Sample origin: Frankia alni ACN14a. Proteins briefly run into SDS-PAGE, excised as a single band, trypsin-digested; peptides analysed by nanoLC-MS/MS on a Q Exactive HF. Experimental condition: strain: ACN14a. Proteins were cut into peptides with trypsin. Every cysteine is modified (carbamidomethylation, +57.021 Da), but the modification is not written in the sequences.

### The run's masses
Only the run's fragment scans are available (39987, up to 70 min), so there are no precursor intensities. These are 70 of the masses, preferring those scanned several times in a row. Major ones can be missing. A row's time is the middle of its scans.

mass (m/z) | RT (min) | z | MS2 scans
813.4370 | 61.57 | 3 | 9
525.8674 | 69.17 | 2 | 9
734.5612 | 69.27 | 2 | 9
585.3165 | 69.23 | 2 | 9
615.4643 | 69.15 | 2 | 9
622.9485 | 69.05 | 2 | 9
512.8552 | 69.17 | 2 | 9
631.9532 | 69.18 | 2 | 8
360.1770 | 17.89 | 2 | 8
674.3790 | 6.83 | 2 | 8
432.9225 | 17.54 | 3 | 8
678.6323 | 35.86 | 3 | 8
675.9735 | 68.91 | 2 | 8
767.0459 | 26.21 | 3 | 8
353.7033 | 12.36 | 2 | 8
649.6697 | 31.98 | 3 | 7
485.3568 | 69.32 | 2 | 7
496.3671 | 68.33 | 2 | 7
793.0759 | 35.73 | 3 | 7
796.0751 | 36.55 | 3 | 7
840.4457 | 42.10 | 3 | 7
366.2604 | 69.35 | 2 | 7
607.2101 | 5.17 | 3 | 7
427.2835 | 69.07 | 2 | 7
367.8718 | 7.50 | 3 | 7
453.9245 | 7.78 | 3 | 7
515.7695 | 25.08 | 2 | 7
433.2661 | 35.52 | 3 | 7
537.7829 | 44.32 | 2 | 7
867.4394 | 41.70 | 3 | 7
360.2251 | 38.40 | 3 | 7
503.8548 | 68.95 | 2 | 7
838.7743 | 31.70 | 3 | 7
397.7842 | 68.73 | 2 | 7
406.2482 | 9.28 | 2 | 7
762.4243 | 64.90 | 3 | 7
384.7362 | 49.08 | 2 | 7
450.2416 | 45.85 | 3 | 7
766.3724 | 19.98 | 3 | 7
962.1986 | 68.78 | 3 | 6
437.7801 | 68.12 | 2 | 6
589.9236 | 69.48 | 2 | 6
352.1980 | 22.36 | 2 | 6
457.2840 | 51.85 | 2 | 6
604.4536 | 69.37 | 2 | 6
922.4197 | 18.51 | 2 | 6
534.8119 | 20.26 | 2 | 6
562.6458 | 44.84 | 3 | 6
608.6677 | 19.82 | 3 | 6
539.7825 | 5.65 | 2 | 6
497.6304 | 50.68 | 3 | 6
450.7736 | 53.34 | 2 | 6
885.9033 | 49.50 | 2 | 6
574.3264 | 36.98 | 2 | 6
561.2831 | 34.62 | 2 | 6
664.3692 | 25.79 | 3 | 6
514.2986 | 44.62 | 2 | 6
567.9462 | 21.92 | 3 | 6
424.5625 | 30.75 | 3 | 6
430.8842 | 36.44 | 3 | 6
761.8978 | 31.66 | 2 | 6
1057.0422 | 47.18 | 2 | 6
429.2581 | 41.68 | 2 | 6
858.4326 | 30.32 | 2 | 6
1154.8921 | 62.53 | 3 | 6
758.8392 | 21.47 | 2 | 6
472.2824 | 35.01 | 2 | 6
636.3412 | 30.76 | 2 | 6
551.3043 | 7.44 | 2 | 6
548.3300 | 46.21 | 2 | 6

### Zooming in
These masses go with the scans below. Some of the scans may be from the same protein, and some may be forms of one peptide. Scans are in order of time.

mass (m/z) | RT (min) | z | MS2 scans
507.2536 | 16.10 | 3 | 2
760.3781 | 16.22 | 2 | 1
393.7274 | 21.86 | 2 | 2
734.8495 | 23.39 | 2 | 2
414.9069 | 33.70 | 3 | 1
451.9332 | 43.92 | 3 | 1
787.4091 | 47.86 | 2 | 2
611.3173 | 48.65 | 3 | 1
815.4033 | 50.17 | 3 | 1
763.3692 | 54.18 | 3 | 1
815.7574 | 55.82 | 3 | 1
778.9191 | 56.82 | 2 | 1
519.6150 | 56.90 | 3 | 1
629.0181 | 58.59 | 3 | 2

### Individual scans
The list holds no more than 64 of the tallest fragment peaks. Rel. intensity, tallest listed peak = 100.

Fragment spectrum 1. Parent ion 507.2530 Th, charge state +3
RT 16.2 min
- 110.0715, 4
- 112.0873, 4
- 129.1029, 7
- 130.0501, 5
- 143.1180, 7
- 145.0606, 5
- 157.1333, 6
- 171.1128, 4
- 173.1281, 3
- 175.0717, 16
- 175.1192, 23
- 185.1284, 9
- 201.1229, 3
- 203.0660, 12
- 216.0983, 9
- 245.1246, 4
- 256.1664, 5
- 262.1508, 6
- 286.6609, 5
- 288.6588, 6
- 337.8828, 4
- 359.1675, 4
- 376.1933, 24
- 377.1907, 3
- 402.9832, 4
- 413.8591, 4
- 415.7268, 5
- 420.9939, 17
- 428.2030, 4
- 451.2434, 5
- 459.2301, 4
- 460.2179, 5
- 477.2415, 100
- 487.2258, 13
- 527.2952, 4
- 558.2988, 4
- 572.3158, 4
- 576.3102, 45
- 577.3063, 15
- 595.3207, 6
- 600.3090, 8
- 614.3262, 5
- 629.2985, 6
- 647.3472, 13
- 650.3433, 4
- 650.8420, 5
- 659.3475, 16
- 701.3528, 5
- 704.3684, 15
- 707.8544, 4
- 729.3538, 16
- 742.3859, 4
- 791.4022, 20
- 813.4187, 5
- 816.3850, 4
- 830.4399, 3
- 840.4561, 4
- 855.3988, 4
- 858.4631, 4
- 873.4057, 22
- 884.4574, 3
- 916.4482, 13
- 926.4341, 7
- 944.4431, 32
Ion assignments:
112.0873  imm R-NH3
143.1180  internal AV-CO
145.0606  internal SG
171.1128  internal AV
173.1281  internal VT-CO
175.0717  a2
175.1192  y1
201.1229  internal VT
203.0660  b2
216.0983  internal SQ
245.1246  y2-NH3
262.1508  y2
288.6588  y5++
359.1675  y3-NH3
376.1933  y3
428.2030  b8-H2O++
459.2301  y4-H2O
460.2179  y4-NH3
477.2415  y4
487.2258  b4
527.2952  internal QRLE
558.2988  y5-H2O
572.3158  a5
576.3102  y5
595.3207  y11++
600.3090  b5
647.3472  y6
650.3433  y12-H2O++
650.8420  y12-H2O++ iso1
659.3475  y12++
701.3528  a6
704.3684  y7
729.3538  b6
791.4022  y8
816.3850  b7
855.3988  b8-H2O
873.4057  b8
916.4482  a9
926.4341  b9-H2O
944.4431  b9
Call: DSQRLESGAVTNSR
ID confidence: firm, 99%
Alternatives: none close
Protein: Uncharacterized protein (FRAAL2220, Q0RNL7)

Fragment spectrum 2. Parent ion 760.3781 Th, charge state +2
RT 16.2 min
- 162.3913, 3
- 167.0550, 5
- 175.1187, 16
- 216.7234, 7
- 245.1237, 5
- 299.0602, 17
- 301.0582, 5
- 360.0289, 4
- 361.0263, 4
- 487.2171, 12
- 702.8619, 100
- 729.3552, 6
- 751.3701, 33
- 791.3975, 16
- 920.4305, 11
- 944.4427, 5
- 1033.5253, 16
The same neutral mass as scan 1, in a different charge state and at about the same time. Shared peaks include scan 1's b6, b9, y1 and y8.
Ion assignments:
175.1187  y1
245.1237  y2-NH3
702.8619  y13++
729.3552  b6
751.3701  parent-H2O++
791.3975  y8
920.4305  y9
944.4427  b9
1033.5253  y10
Call: DSQRLESGAVTNSR
ID confidence: good, 90%
Alternatives: none close
Protein: Uncharacterized protein (FRAAL2220, Q0RNL7)

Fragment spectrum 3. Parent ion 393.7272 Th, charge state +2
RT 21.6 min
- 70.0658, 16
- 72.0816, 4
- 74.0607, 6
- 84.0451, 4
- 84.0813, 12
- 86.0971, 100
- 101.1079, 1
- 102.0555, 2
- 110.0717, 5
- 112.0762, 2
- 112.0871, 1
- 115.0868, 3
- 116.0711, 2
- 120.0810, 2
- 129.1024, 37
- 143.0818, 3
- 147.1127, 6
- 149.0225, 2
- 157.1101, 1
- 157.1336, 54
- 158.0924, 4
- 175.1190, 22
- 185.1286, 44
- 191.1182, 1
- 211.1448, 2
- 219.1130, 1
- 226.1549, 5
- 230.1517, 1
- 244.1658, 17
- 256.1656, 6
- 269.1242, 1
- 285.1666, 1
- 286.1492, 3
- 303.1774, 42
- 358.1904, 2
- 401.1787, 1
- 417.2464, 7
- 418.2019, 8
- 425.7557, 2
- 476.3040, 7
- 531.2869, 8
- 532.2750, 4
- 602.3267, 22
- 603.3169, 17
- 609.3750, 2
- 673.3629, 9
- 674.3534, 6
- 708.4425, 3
Ion assignments:
84.0451  imm Q-NH3
86.0971  imm L/I
112.0871  imm R-NH3
115.0868  internal AA-CO
143.0818  internal AA
157.1101  y1-H2O
157.1336  a2
158.0924  y1-NH3
175.1190  y1
185.1286  b2
256.1656  b3
285.1666  y2-H2O
286.1492  y2-NH3
303.1774  y2
401.1787  y3-NH3
418.2019  y3
531.2869  y4
602.3267  y5
673.3629  y6
Call: LAALDQR
ID confidence: firm, 99%
Alternatives: none close
Protein: Uncharacterized protein (FRAAL2220, Q0RNL7)

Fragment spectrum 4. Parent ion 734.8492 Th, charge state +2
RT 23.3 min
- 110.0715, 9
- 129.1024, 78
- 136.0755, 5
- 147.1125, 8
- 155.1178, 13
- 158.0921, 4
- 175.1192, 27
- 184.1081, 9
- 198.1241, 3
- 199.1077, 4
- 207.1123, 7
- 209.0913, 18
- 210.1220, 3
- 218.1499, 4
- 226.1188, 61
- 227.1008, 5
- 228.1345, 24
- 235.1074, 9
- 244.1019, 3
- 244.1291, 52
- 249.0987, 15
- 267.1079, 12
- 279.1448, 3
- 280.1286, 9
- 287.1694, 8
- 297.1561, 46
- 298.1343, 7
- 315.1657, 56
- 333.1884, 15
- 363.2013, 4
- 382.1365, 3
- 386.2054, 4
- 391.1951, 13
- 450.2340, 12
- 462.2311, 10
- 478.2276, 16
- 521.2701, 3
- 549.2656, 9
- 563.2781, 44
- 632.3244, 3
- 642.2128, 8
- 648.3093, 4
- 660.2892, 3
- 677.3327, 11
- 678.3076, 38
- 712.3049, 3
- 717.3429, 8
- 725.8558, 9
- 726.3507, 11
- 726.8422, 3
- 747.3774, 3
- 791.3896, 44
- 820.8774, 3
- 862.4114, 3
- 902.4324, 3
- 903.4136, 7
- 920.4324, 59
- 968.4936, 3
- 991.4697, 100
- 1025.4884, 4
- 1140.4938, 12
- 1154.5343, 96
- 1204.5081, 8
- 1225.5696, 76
Ion assignments:
136.0755  imm Y
158.0921  y1-NH3
175.1192  y1
207.1123  internal AY-CO
226.1188  b2-H2O
227.1008  b2-NH3
235.1074  internal AY
244.1291  b2
287.1694  a3
297.1561  b3-H2O
315.1657  b3
333.1884  y3
363.2013  internal KAY
450.2340  a4
462.2311  y4
478.2276  b4
521.2701  a5
549.2656  b5
563.2781  y5
677.3327  y12++
678.3076  b6
791.3896  b7
903.4136  y8-NH3
920.4324  y8
991.4697  y9
1154.5343  y10
1225.5696  y11
Call: DKAYAEIDTESAR
ID confidence: firm, 99%
Alternatives: none close
Protein: Uncharacterized protein (FRAAL2220, Q0RNL7)

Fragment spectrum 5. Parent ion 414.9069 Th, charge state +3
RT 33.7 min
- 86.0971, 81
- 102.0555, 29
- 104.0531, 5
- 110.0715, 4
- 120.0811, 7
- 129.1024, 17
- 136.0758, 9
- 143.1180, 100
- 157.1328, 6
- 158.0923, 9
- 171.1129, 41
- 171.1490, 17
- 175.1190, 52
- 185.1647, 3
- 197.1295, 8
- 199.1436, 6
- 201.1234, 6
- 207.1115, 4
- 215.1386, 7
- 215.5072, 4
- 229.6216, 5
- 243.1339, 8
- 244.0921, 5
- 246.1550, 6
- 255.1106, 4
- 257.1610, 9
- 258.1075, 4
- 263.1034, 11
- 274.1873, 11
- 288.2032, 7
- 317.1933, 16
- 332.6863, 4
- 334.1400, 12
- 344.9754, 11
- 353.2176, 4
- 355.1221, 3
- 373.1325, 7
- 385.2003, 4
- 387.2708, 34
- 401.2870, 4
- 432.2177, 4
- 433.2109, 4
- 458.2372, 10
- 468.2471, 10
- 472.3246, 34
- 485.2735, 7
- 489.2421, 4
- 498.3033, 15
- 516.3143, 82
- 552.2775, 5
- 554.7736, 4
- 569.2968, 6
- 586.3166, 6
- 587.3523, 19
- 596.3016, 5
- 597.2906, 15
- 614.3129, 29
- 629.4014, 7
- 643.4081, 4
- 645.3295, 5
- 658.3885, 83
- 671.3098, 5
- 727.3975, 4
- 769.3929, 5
Ion assignments:
86.0971  imm L/I
102.0555  imm E
158.0923  y1-NH3
175.1190  y1
257.1610  y2-NH3
274.1873  y2
353.2176  b3-H2O
355.1221  internal ENE-H2O
373.1325  internal ENE
387.2708  y3
468.2471  b4-NH3
485.2735  b4
498.3033  y4-H2O
516.3143  y4
586.3166  a5
596.3016  b5-H2O
597.2906  b5-NH3
614.3129  b5
629.4014  y5
727.3975  b6
Call: KLENEIELVR
ID confidence: firm, 99%
Alternatives: none close
Protein: Uncharacterized protein (FRAAL2220, Q0RNL7)
Another precursor seems to contribute: AVADALIR, charge 2, m/z 414.75; its peaks: b2 171.1129, y2 288.2032, y3 401.2870, y4 472.3246, y5 587.3523, y6 658.3885

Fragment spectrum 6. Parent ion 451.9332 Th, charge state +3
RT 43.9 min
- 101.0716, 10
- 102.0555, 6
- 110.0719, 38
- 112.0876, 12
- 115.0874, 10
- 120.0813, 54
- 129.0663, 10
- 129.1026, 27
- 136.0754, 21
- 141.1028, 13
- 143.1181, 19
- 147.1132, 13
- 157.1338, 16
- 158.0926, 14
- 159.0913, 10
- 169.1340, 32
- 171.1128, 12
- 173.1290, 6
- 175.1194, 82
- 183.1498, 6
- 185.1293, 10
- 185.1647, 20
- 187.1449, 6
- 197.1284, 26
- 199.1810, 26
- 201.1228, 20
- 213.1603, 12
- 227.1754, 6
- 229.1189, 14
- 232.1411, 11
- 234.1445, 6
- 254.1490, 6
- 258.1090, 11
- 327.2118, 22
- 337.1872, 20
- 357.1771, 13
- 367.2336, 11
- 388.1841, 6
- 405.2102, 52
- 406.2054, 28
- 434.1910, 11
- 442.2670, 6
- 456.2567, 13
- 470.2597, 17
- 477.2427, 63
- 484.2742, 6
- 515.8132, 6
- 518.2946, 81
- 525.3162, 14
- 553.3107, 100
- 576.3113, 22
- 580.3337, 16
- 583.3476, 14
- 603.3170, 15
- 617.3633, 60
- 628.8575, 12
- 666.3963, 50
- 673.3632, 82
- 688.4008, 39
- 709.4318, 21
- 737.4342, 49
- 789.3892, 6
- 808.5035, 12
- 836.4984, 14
Ion assignments:
102.0555  imm E
112.0876  imm R-NH3
158.0926  y1-NH3
175.1194  y1
327.2118  b3
388.1841  y3-NH3
405.2102  y3
518.2946  y4
525.3162  a5
553.3107  b5
617.3633  y5
666.3963  b6
688.4008  y6
737.4342  b7
808.5035  a8
836.4984  b8
Call: RGLPELAVITER
ID confidence: firm, 99%
Alternatives: none close
Protein: Uncharacterized protein (FRAAL2220, Q0RNL7)

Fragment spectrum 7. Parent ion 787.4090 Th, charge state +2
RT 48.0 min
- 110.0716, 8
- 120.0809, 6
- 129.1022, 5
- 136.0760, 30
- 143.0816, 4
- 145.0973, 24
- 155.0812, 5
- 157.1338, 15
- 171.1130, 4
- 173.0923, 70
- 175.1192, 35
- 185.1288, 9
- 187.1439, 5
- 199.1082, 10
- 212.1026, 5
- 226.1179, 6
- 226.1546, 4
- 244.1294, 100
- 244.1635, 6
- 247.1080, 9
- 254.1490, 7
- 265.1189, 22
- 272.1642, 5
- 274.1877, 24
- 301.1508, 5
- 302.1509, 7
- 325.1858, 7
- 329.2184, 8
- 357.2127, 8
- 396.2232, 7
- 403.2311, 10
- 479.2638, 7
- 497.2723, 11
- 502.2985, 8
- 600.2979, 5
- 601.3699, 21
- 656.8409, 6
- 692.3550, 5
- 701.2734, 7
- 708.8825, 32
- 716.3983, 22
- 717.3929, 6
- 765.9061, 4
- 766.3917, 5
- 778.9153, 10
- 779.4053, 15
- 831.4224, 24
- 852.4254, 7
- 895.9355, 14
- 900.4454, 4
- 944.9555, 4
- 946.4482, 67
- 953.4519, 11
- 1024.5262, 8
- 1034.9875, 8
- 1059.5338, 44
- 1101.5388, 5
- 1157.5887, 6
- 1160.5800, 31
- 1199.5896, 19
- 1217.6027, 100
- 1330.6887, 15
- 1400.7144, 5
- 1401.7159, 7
Ion assignments:
143.0816  internal AA
145.0973  a2
155.0812  b2-H2O
157.1338  internal AL-CO
171.1130  internal LG
173.0923  b2
175.1192  y1
185.1288  internal AL
226.1179  b3-H2O
244.1294  b3
274.1877  y2
329.2184  a4
357.2127  b4
396.2232  b5-H2O
403.2311  y3
497.2723  b6-H2O
502.2985  y4
600.2979  y11-H2O++
601.3699  y5
656.8409  y12-H2O++
692.3550  y13-H2O++
716.3983  y6
831.4224  y7
946.4482  y8
1059.5338  y9
1160.5800  y10
1199.5896  y11-H2O
1217.6027  y11
1330.6887  y12
1401.7159  y13
Call: TAALGTIDDDVVEVR
ID confidence: firm, 99%
Alternatives: none close
Protein: Uncharacterized protein (FRAAL2220, Q0RNL7)

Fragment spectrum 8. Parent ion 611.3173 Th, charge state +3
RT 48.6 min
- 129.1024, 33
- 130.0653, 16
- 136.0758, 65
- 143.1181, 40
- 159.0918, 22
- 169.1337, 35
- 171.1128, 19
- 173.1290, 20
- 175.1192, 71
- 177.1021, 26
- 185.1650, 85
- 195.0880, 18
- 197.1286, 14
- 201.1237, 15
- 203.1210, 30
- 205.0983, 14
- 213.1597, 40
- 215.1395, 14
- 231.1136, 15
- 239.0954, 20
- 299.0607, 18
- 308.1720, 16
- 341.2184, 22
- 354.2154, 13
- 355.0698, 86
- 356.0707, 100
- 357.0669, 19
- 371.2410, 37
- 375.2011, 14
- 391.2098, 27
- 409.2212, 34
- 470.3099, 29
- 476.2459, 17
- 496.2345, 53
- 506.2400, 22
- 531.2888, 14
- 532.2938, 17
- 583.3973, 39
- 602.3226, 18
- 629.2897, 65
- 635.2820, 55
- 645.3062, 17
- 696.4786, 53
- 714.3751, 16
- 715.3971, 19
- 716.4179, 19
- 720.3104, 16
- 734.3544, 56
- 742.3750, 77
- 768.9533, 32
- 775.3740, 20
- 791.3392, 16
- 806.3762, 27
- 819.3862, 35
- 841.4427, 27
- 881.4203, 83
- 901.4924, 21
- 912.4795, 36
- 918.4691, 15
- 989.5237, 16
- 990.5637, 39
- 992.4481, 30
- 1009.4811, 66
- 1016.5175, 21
Ion assignments: nothing assigned
Call: unidentified

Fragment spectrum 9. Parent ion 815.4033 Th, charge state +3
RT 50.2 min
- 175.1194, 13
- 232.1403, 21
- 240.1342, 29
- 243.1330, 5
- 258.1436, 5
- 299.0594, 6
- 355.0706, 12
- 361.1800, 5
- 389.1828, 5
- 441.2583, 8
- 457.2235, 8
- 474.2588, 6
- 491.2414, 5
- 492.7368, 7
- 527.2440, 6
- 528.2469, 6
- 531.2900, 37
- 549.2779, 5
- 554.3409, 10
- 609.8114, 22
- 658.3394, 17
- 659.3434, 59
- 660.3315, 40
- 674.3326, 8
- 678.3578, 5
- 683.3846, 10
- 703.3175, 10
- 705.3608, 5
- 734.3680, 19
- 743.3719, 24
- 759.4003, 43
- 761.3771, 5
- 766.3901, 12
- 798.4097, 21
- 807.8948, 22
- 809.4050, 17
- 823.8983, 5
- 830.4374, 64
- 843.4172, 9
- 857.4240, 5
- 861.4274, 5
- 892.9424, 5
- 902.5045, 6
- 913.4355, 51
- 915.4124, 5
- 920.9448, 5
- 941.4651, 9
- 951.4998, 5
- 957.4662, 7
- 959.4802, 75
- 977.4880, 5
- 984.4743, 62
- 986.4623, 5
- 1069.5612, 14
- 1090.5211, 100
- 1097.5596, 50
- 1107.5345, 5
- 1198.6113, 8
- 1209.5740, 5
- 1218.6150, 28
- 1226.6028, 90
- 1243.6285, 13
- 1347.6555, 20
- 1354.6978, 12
Ion assignments:
175.1194  y1
232.1403  y2
240.1342  internal EK-H2O
243.1330  internal LE
258.1436  internal EK
361.1800  y3
389.1828  internal EKM
441.2583  b4
457.2235  b8++
492.7368  b9++
531.2900  y5
549.2779  b10++
554.3409  b5
609.8114  y11++
660.3315  y6
674.3326  y12++
683.3846  b6
734.3680  b13-H2O++
743.3719  b13++
759.4003  y7
766.3901  y14++
798.4097  b7
807.8948  b14++
809.4050  parent-H2O+++
823.8983  y15++
830.4374  y8
843.4172  b15++
892.9424  b16++
913.4355  b8
941.4651  y9-H2O
957.4662  b17++
959.4802  y9
984.4743  b9
1069.5612  a10
1090.5211  y10
1097.5596  b10
1198.6113  a11
1209.5740  b11-NH3
1218.6150  y11
1226.6028  b11
1347.6555  y12
1354.6978  b12
Call: RQGVLEDDALEKMEAVEGLEGR
ID confidence: good, 90%
Alternatives: none close
Protein: Uncharacterized protein (FRAAL2220, Q0RNL7)

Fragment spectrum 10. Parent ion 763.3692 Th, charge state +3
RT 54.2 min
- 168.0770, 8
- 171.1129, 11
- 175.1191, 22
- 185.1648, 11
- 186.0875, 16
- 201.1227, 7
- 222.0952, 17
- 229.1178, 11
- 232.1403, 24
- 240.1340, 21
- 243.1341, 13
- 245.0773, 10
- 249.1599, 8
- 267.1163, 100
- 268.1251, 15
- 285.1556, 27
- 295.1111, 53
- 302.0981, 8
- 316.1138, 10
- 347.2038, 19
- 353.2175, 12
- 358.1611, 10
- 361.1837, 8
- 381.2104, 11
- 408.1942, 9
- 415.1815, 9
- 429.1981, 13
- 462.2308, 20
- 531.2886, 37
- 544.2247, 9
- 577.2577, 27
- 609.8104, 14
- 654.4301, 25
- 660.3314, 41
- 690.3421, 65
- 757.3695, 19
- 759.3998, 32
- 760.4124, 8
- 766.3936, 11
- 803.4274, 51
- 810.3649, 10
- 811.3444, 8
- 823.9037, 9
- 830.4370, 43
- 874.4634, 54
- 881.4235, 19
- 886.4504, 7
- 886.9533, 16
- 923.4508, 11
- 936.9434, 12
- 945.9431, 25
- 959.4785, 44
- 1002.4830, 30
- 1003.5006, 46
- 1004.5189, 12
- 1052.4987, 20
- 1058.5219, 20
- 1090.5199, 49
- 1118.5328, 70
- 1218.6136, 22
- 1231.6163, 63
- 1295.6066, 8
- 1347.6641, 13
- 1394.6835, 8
Against scan 9, this peptide measures about 156.10 Da lighter. The peaks in common include that scan's y8, y9, y10, y11, y11++, y12, y14++ and y15++. Moved by the same mass: scan 9's b4 to 285.1556 (b3 here).
Ion assignments:
168.0770  b2-H2O
171.1129  internal AV
175.1191  y1
186.0875  b2
201.1227  internal VE-CO
229.1178  internal VE
232.1403  y2
243.1341  internal LE
245.0773  internal ED
285.1556  b3
302.0981  internal DDA
358.1611  internal LED
361.1837  y3
381.2104  b4-NH3
415.1815  internal DDAL
429.1981  internal DALE
531.2886  y5
609.8104  y11++
660.3314  y6
757.3695  parent-H2O+++
759.3998  y7
766.3936  y14++
810.3649  b8-H2O
811.3444  b8-NH3
823.9037  y15++
830.4370  y8
881.4235  y16++
923.4508  b9-H2O
936.9434  y17-H2O++
945.9431  y17++
959.4785  y9
1002.4830  y18++
1052.4987  b10-H2O
1090.5199  y10
1218.6136  y11
1347.6641  y12
Call: QGVLEDDALEKMEAVEGLEGR
ID confidence: good, 90%
Alternatives: none close
Protein: Uncharacterized protein (FRAAL2220, Q0RNL7)

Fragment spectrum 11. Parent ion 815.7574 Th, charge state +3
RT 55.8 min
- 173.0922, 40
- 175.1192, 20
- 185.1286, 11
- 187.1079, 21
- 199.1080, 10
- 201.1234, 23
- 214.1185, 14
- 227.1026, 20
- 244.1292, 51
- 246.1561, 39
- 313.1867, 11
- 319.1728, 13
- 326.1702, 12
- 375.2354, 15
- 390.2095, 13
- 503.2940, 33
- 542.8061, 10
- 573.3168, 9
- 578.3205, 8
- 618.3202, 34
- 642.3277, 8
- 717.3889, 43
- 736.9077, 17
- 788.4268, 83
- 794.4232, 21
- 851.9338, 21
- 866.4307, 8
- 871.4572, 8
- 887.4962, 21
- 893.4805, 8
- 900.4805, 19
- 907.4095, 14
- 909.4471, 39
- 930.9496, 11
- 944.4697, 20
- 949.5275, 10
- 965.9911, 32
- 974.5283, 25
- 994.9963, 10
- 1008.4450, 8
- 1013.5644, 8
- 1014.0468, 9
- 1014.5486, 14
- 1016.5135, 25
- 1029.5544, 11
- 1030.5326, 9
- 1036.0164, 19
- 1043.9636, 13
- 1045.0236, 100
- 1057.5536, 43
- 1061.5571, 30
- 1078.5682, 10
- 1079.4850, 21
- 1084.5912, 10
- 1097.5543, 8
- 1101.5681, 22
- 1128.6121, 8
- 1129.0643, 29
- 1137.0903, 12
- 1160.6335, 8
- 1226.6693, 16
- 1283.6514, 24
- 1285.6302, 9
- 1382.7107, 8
Compared with scan 7, this peptide measures about 871.45 Da heavier. Shared peaks include scan 7's b2, b3 and y1.
Ion assignments:
173.0922  b2
175.1192  y1
244.1292  b3
313.1867  internal AALG
375.2354  y3
573.3168  y10++
736.9077  y13++
794.4232  y14++
851.9338  y15++
909.4471  y16++
965.9911  y17++
1016.5135  y18++
1036.0164  b20++
1045.0236  y19++
1101.5681  y20++
1128.6121  y10-NH3
1137.0903  y21++
Call: TAALGTIDDDVVEVRTELGDVTR
ID confidence: firm, 99%
Alternatives: none close
Protein: Uncharacterized protein (FRAAL2220, Q0RNL7)

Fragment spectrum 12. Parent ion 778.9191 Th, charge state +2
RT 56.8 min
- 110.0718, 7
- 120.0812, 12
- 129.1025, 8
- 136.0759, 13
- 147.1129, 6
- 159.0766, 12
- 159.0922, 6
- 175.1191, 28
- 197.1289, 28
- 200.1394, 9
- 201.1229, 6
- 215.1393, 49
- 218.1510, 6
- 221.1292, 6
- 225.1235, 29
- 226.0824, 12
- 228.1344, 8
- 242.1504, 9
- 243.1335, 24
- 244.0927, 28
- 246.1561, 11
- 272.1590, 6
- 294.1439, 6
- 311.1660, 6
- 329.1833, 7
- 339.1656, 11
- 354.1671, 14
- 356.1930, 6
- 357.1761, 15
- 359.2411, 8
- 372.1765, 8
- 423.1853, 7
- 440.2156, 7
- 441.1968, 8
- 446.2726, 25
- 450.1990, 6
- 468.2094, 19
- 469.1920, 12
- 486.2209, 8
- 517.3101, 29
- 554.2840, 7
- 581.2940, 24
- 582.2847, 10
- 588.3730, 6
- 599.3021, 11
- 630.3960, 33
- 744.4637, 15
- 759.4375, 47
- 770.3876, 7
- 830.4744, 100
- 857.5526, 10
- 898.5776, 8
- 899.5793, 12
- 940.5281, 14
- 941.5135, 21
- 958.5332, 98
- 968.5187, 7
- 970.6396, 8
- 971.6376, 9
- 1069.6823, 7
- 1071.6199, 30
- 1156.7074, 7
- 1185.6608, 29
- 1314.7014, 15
Ion assignments:
175.1191  y1
200.1394  internal NL-CO
201.1229  internal SL
215.1393  a2
225.1235  b2-H2O
226.0824  internal EN-H2O
228.1344  internal NL
242.1504  internal LQ
243.1335  b2
244.0927  internal EN
246.1561  y2
339.1656  internal LEN-H2O
354.1671  b3-H2O
356.1930  internal NLQ
357.1761  internal LEN
359.2411  y3
372.1765  b3
446.2726  y4
468.2094  b4-H2O
469.1920  b4-NH3
486.2209  b4
517.3101  y5
581.2940  b5-H2O
599.3021  b5
630.3960  y6
759.4375  y7
830.4744  y8
940.5281  y9-H2O
941.5135  y9-NH3
958.5332  y9
1071.6199  y10
1185.6608  y11
1314.7014  y12
Call: ELENLQAELASLAR
ID confidence: firm, 99%
Alternatives: none close
Protein: Uncharacterized protein (FRAAL2220, Q0RNL7)
Another precursor seems to contribute: SALGANALLGVSLAVAK, charge 2, m/z 777.96; its peaks: y1 147.1129, b2 159.0766, y2 218.1510, b3 272.1590, b4 329.1833, y6 588.3730, y8 744.4637, y9 857.5526

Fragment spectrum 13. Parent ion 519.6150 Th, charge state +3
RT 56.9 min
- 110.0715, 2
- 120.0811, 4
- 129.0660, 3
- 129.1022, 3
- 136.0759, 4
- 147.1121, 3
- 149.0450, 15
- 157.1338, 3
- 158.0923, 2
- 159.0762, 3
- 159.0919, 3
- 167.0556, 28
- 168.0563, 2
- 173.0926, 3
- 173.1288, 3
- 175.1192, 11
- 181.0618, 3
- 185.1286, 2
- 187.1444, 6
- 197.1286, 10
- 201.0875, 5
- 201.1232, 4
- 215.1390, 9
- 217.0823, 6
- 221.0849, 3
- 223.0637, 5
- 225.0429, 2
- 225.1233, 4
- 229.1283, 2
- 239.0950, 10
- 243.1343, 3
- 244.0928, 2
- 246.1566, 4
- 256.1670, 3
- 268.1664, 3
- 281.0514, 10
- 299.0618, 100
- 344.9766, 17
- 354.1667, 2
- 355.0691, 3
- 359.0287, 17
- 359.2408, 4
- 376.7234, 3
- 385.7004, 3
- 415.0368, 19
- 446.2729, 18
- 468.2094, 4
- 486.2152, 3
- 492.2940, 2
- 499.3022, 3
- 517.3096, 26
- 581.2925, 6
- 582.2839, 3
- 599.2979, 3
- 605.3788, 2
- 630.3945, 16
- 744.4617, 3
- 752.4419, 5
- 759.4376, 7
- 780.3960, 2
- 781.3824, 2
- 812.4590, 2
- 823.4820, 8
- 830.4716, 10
The same neutral mass as scan 12, at another charge and at about the same time. Recurring here: scan 12's y1, y2, y3, y4, y5, y6, y7 and y8.
Ion assignments:
158.0923  y1-NH3
175.1192  y1
215.1390  a2
225.1233  b2-H2O
229.1283  y2-NH3
243.1343  b2
246.1566  y2
354.1667  b3-H2O
359.2408  y3
446.2729  y4
468.2094  b4-H2O
486.2152  b4
499.3022  y5-H2O
517.3096  y5
581.2925  b5-H2O
582.2839  b5-NH3
630.3945  y6
759.4376  y7
780.3960  b7-H2O
812.4590  y8-H2O
830.4716  y8
Call: ELENLQAELASLAR
ID confidence: firm, 99%
Alternatives: none close
Protein: Uncharacterized protein (FRAAL2220, Q0RNL7)

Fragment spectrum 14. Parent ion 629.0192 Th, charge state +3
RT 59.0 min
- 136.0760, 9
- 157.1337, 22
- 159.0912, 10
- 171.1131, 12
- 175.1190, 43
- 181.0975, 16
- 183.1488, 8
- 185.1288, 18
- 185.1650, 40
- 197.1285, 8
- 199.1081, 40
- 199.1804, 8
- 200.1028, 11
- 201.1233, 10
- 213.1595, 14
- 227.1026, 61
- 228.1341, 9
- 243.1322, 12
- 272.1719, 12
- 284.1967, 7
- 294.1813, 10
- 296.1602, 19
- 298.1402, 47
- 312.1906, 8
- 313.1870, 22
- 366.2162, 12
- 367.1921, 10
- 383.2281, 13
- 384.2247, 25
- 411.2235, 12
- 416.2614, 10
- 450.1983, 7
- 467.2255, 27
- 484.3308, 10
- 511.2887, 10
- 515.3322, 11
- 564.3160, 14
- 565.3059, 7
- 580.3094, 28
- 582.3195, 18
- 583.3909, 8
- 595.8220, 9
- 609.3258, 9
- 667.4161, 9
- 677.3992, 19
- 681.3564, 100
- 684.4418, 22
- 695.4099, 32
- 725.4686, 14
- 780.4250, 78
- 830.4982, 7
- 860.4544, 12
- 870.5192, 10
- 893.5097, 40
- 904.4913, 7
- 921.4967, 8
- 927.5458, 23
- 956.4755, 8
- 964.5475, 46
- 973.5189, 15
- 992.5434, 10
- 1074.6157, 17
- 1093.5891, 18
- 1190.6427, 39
Ion assignments:
136.0760  imm Y
171.1131  internal PT-CO
175.1190  y1
181.0975  internal PT-H2O
185.1650  internal LV-CO
199.1081  internal PT
200.1028  b2
201.1233  internal VT
213.1595  internal LV
227.1026  internal PE
284.1967  internal ALV
294.1813  internal PTL-H2O
296.1602  b3-NH3
298.1402  internal PEA
312.1906  internal PTL
313.1870  b3
366.2162  b4-H2O
383.2281  internal LAPT
384.2247  b4
411.2235  internal LPEA
450.1983  y3-NH3
467.2255  y3
564.3160  b6-H2O
580.3094  y4
582.3195  b6
595.8220  y10++
609.3258  internal PTLPEA
667.4161  a7
677.3992  b7-H2O
681.3564  y5
695.4099  b7
780.4250  y6
893.5097  y7
921.4967  b9
964.5475  y8
992.5434  b10
1093.5891  y9
1190.6427  y10
Call: QALAPTLPEALVTLYER
ID confidence: firm, 99%
Alternatives: none close
Protein: Uncharacterized protein (FRAAL2220, Q0RNL7)
Another precursor seems to contribute: ALFGWTVLVPR, charge 2, m/z 629.87; its peaks: b2 185.1288, y2 272.1719, y5 583.3909, y6 684.4418, y7 870.5192, y8 927.5458, y9 1074.6157

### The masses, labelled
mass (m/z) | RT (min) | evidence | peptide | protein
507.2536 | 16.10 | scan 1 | DSQRLESGAVTNSR | Uncharacterized protein (Q0RNL7)
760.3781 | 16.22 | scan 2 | DSQRLESGAVTNSR | Uncharacterized protein (Q0RNL7)
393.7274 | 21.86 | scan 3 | LAALDQR | Uncharacterized protein (Q0RNL7)
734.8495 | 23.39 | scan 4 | DKAYAEIDTESAR | Uncharacterized protein (Q0RNL7)
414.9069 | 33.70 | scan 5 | KLENEIELVR | Uncharacterized protein (Q0RNL7)
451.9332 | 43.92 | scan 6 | RGLPELAVITER | Uncharacterized protein (Q0RNL7)
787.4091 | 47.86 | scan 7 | TAALGTIDDDVVEVR | Uncharacterized protein (Q0RNL7)
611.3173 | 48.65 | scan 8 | no label | -
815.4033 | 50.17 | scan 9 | RQGVLEDDALEKMEAVEGLEGR | Uncharacterized protein (Q0RNL7)
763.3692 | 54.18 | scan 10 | QGVLEDDALEKMEAVEGLEGR | Uncharacterized protein (Q0RNL7)
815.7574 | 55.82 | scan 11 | TAALGTIDDDVVEVRTELGDVTR | Uncharacterized protein (Q0RNL7)
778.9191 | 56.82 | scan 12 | ELENLQAELASLAR | Uncharacterized protein (Q0RNL7)
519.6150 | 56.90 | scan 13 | ELENLQAELASLAR | Uncharacterized protein (Q0RNL7)
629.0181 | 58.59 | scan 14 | QALAPTLPEALVTLYER | Uncharacterized protein (Q0RNL7)

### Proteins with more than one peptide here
- Scans 1, 2, 3, 4, 5, 6, 7, 9, 10, 11, 12, 13 and 14: 11 peptides of Uncharacterized protein (FRAAL2220, Q0RNL7). These scans cover residues 29-63, 67-76, 82-138, 154-166 and 172-188 of its 247 residues.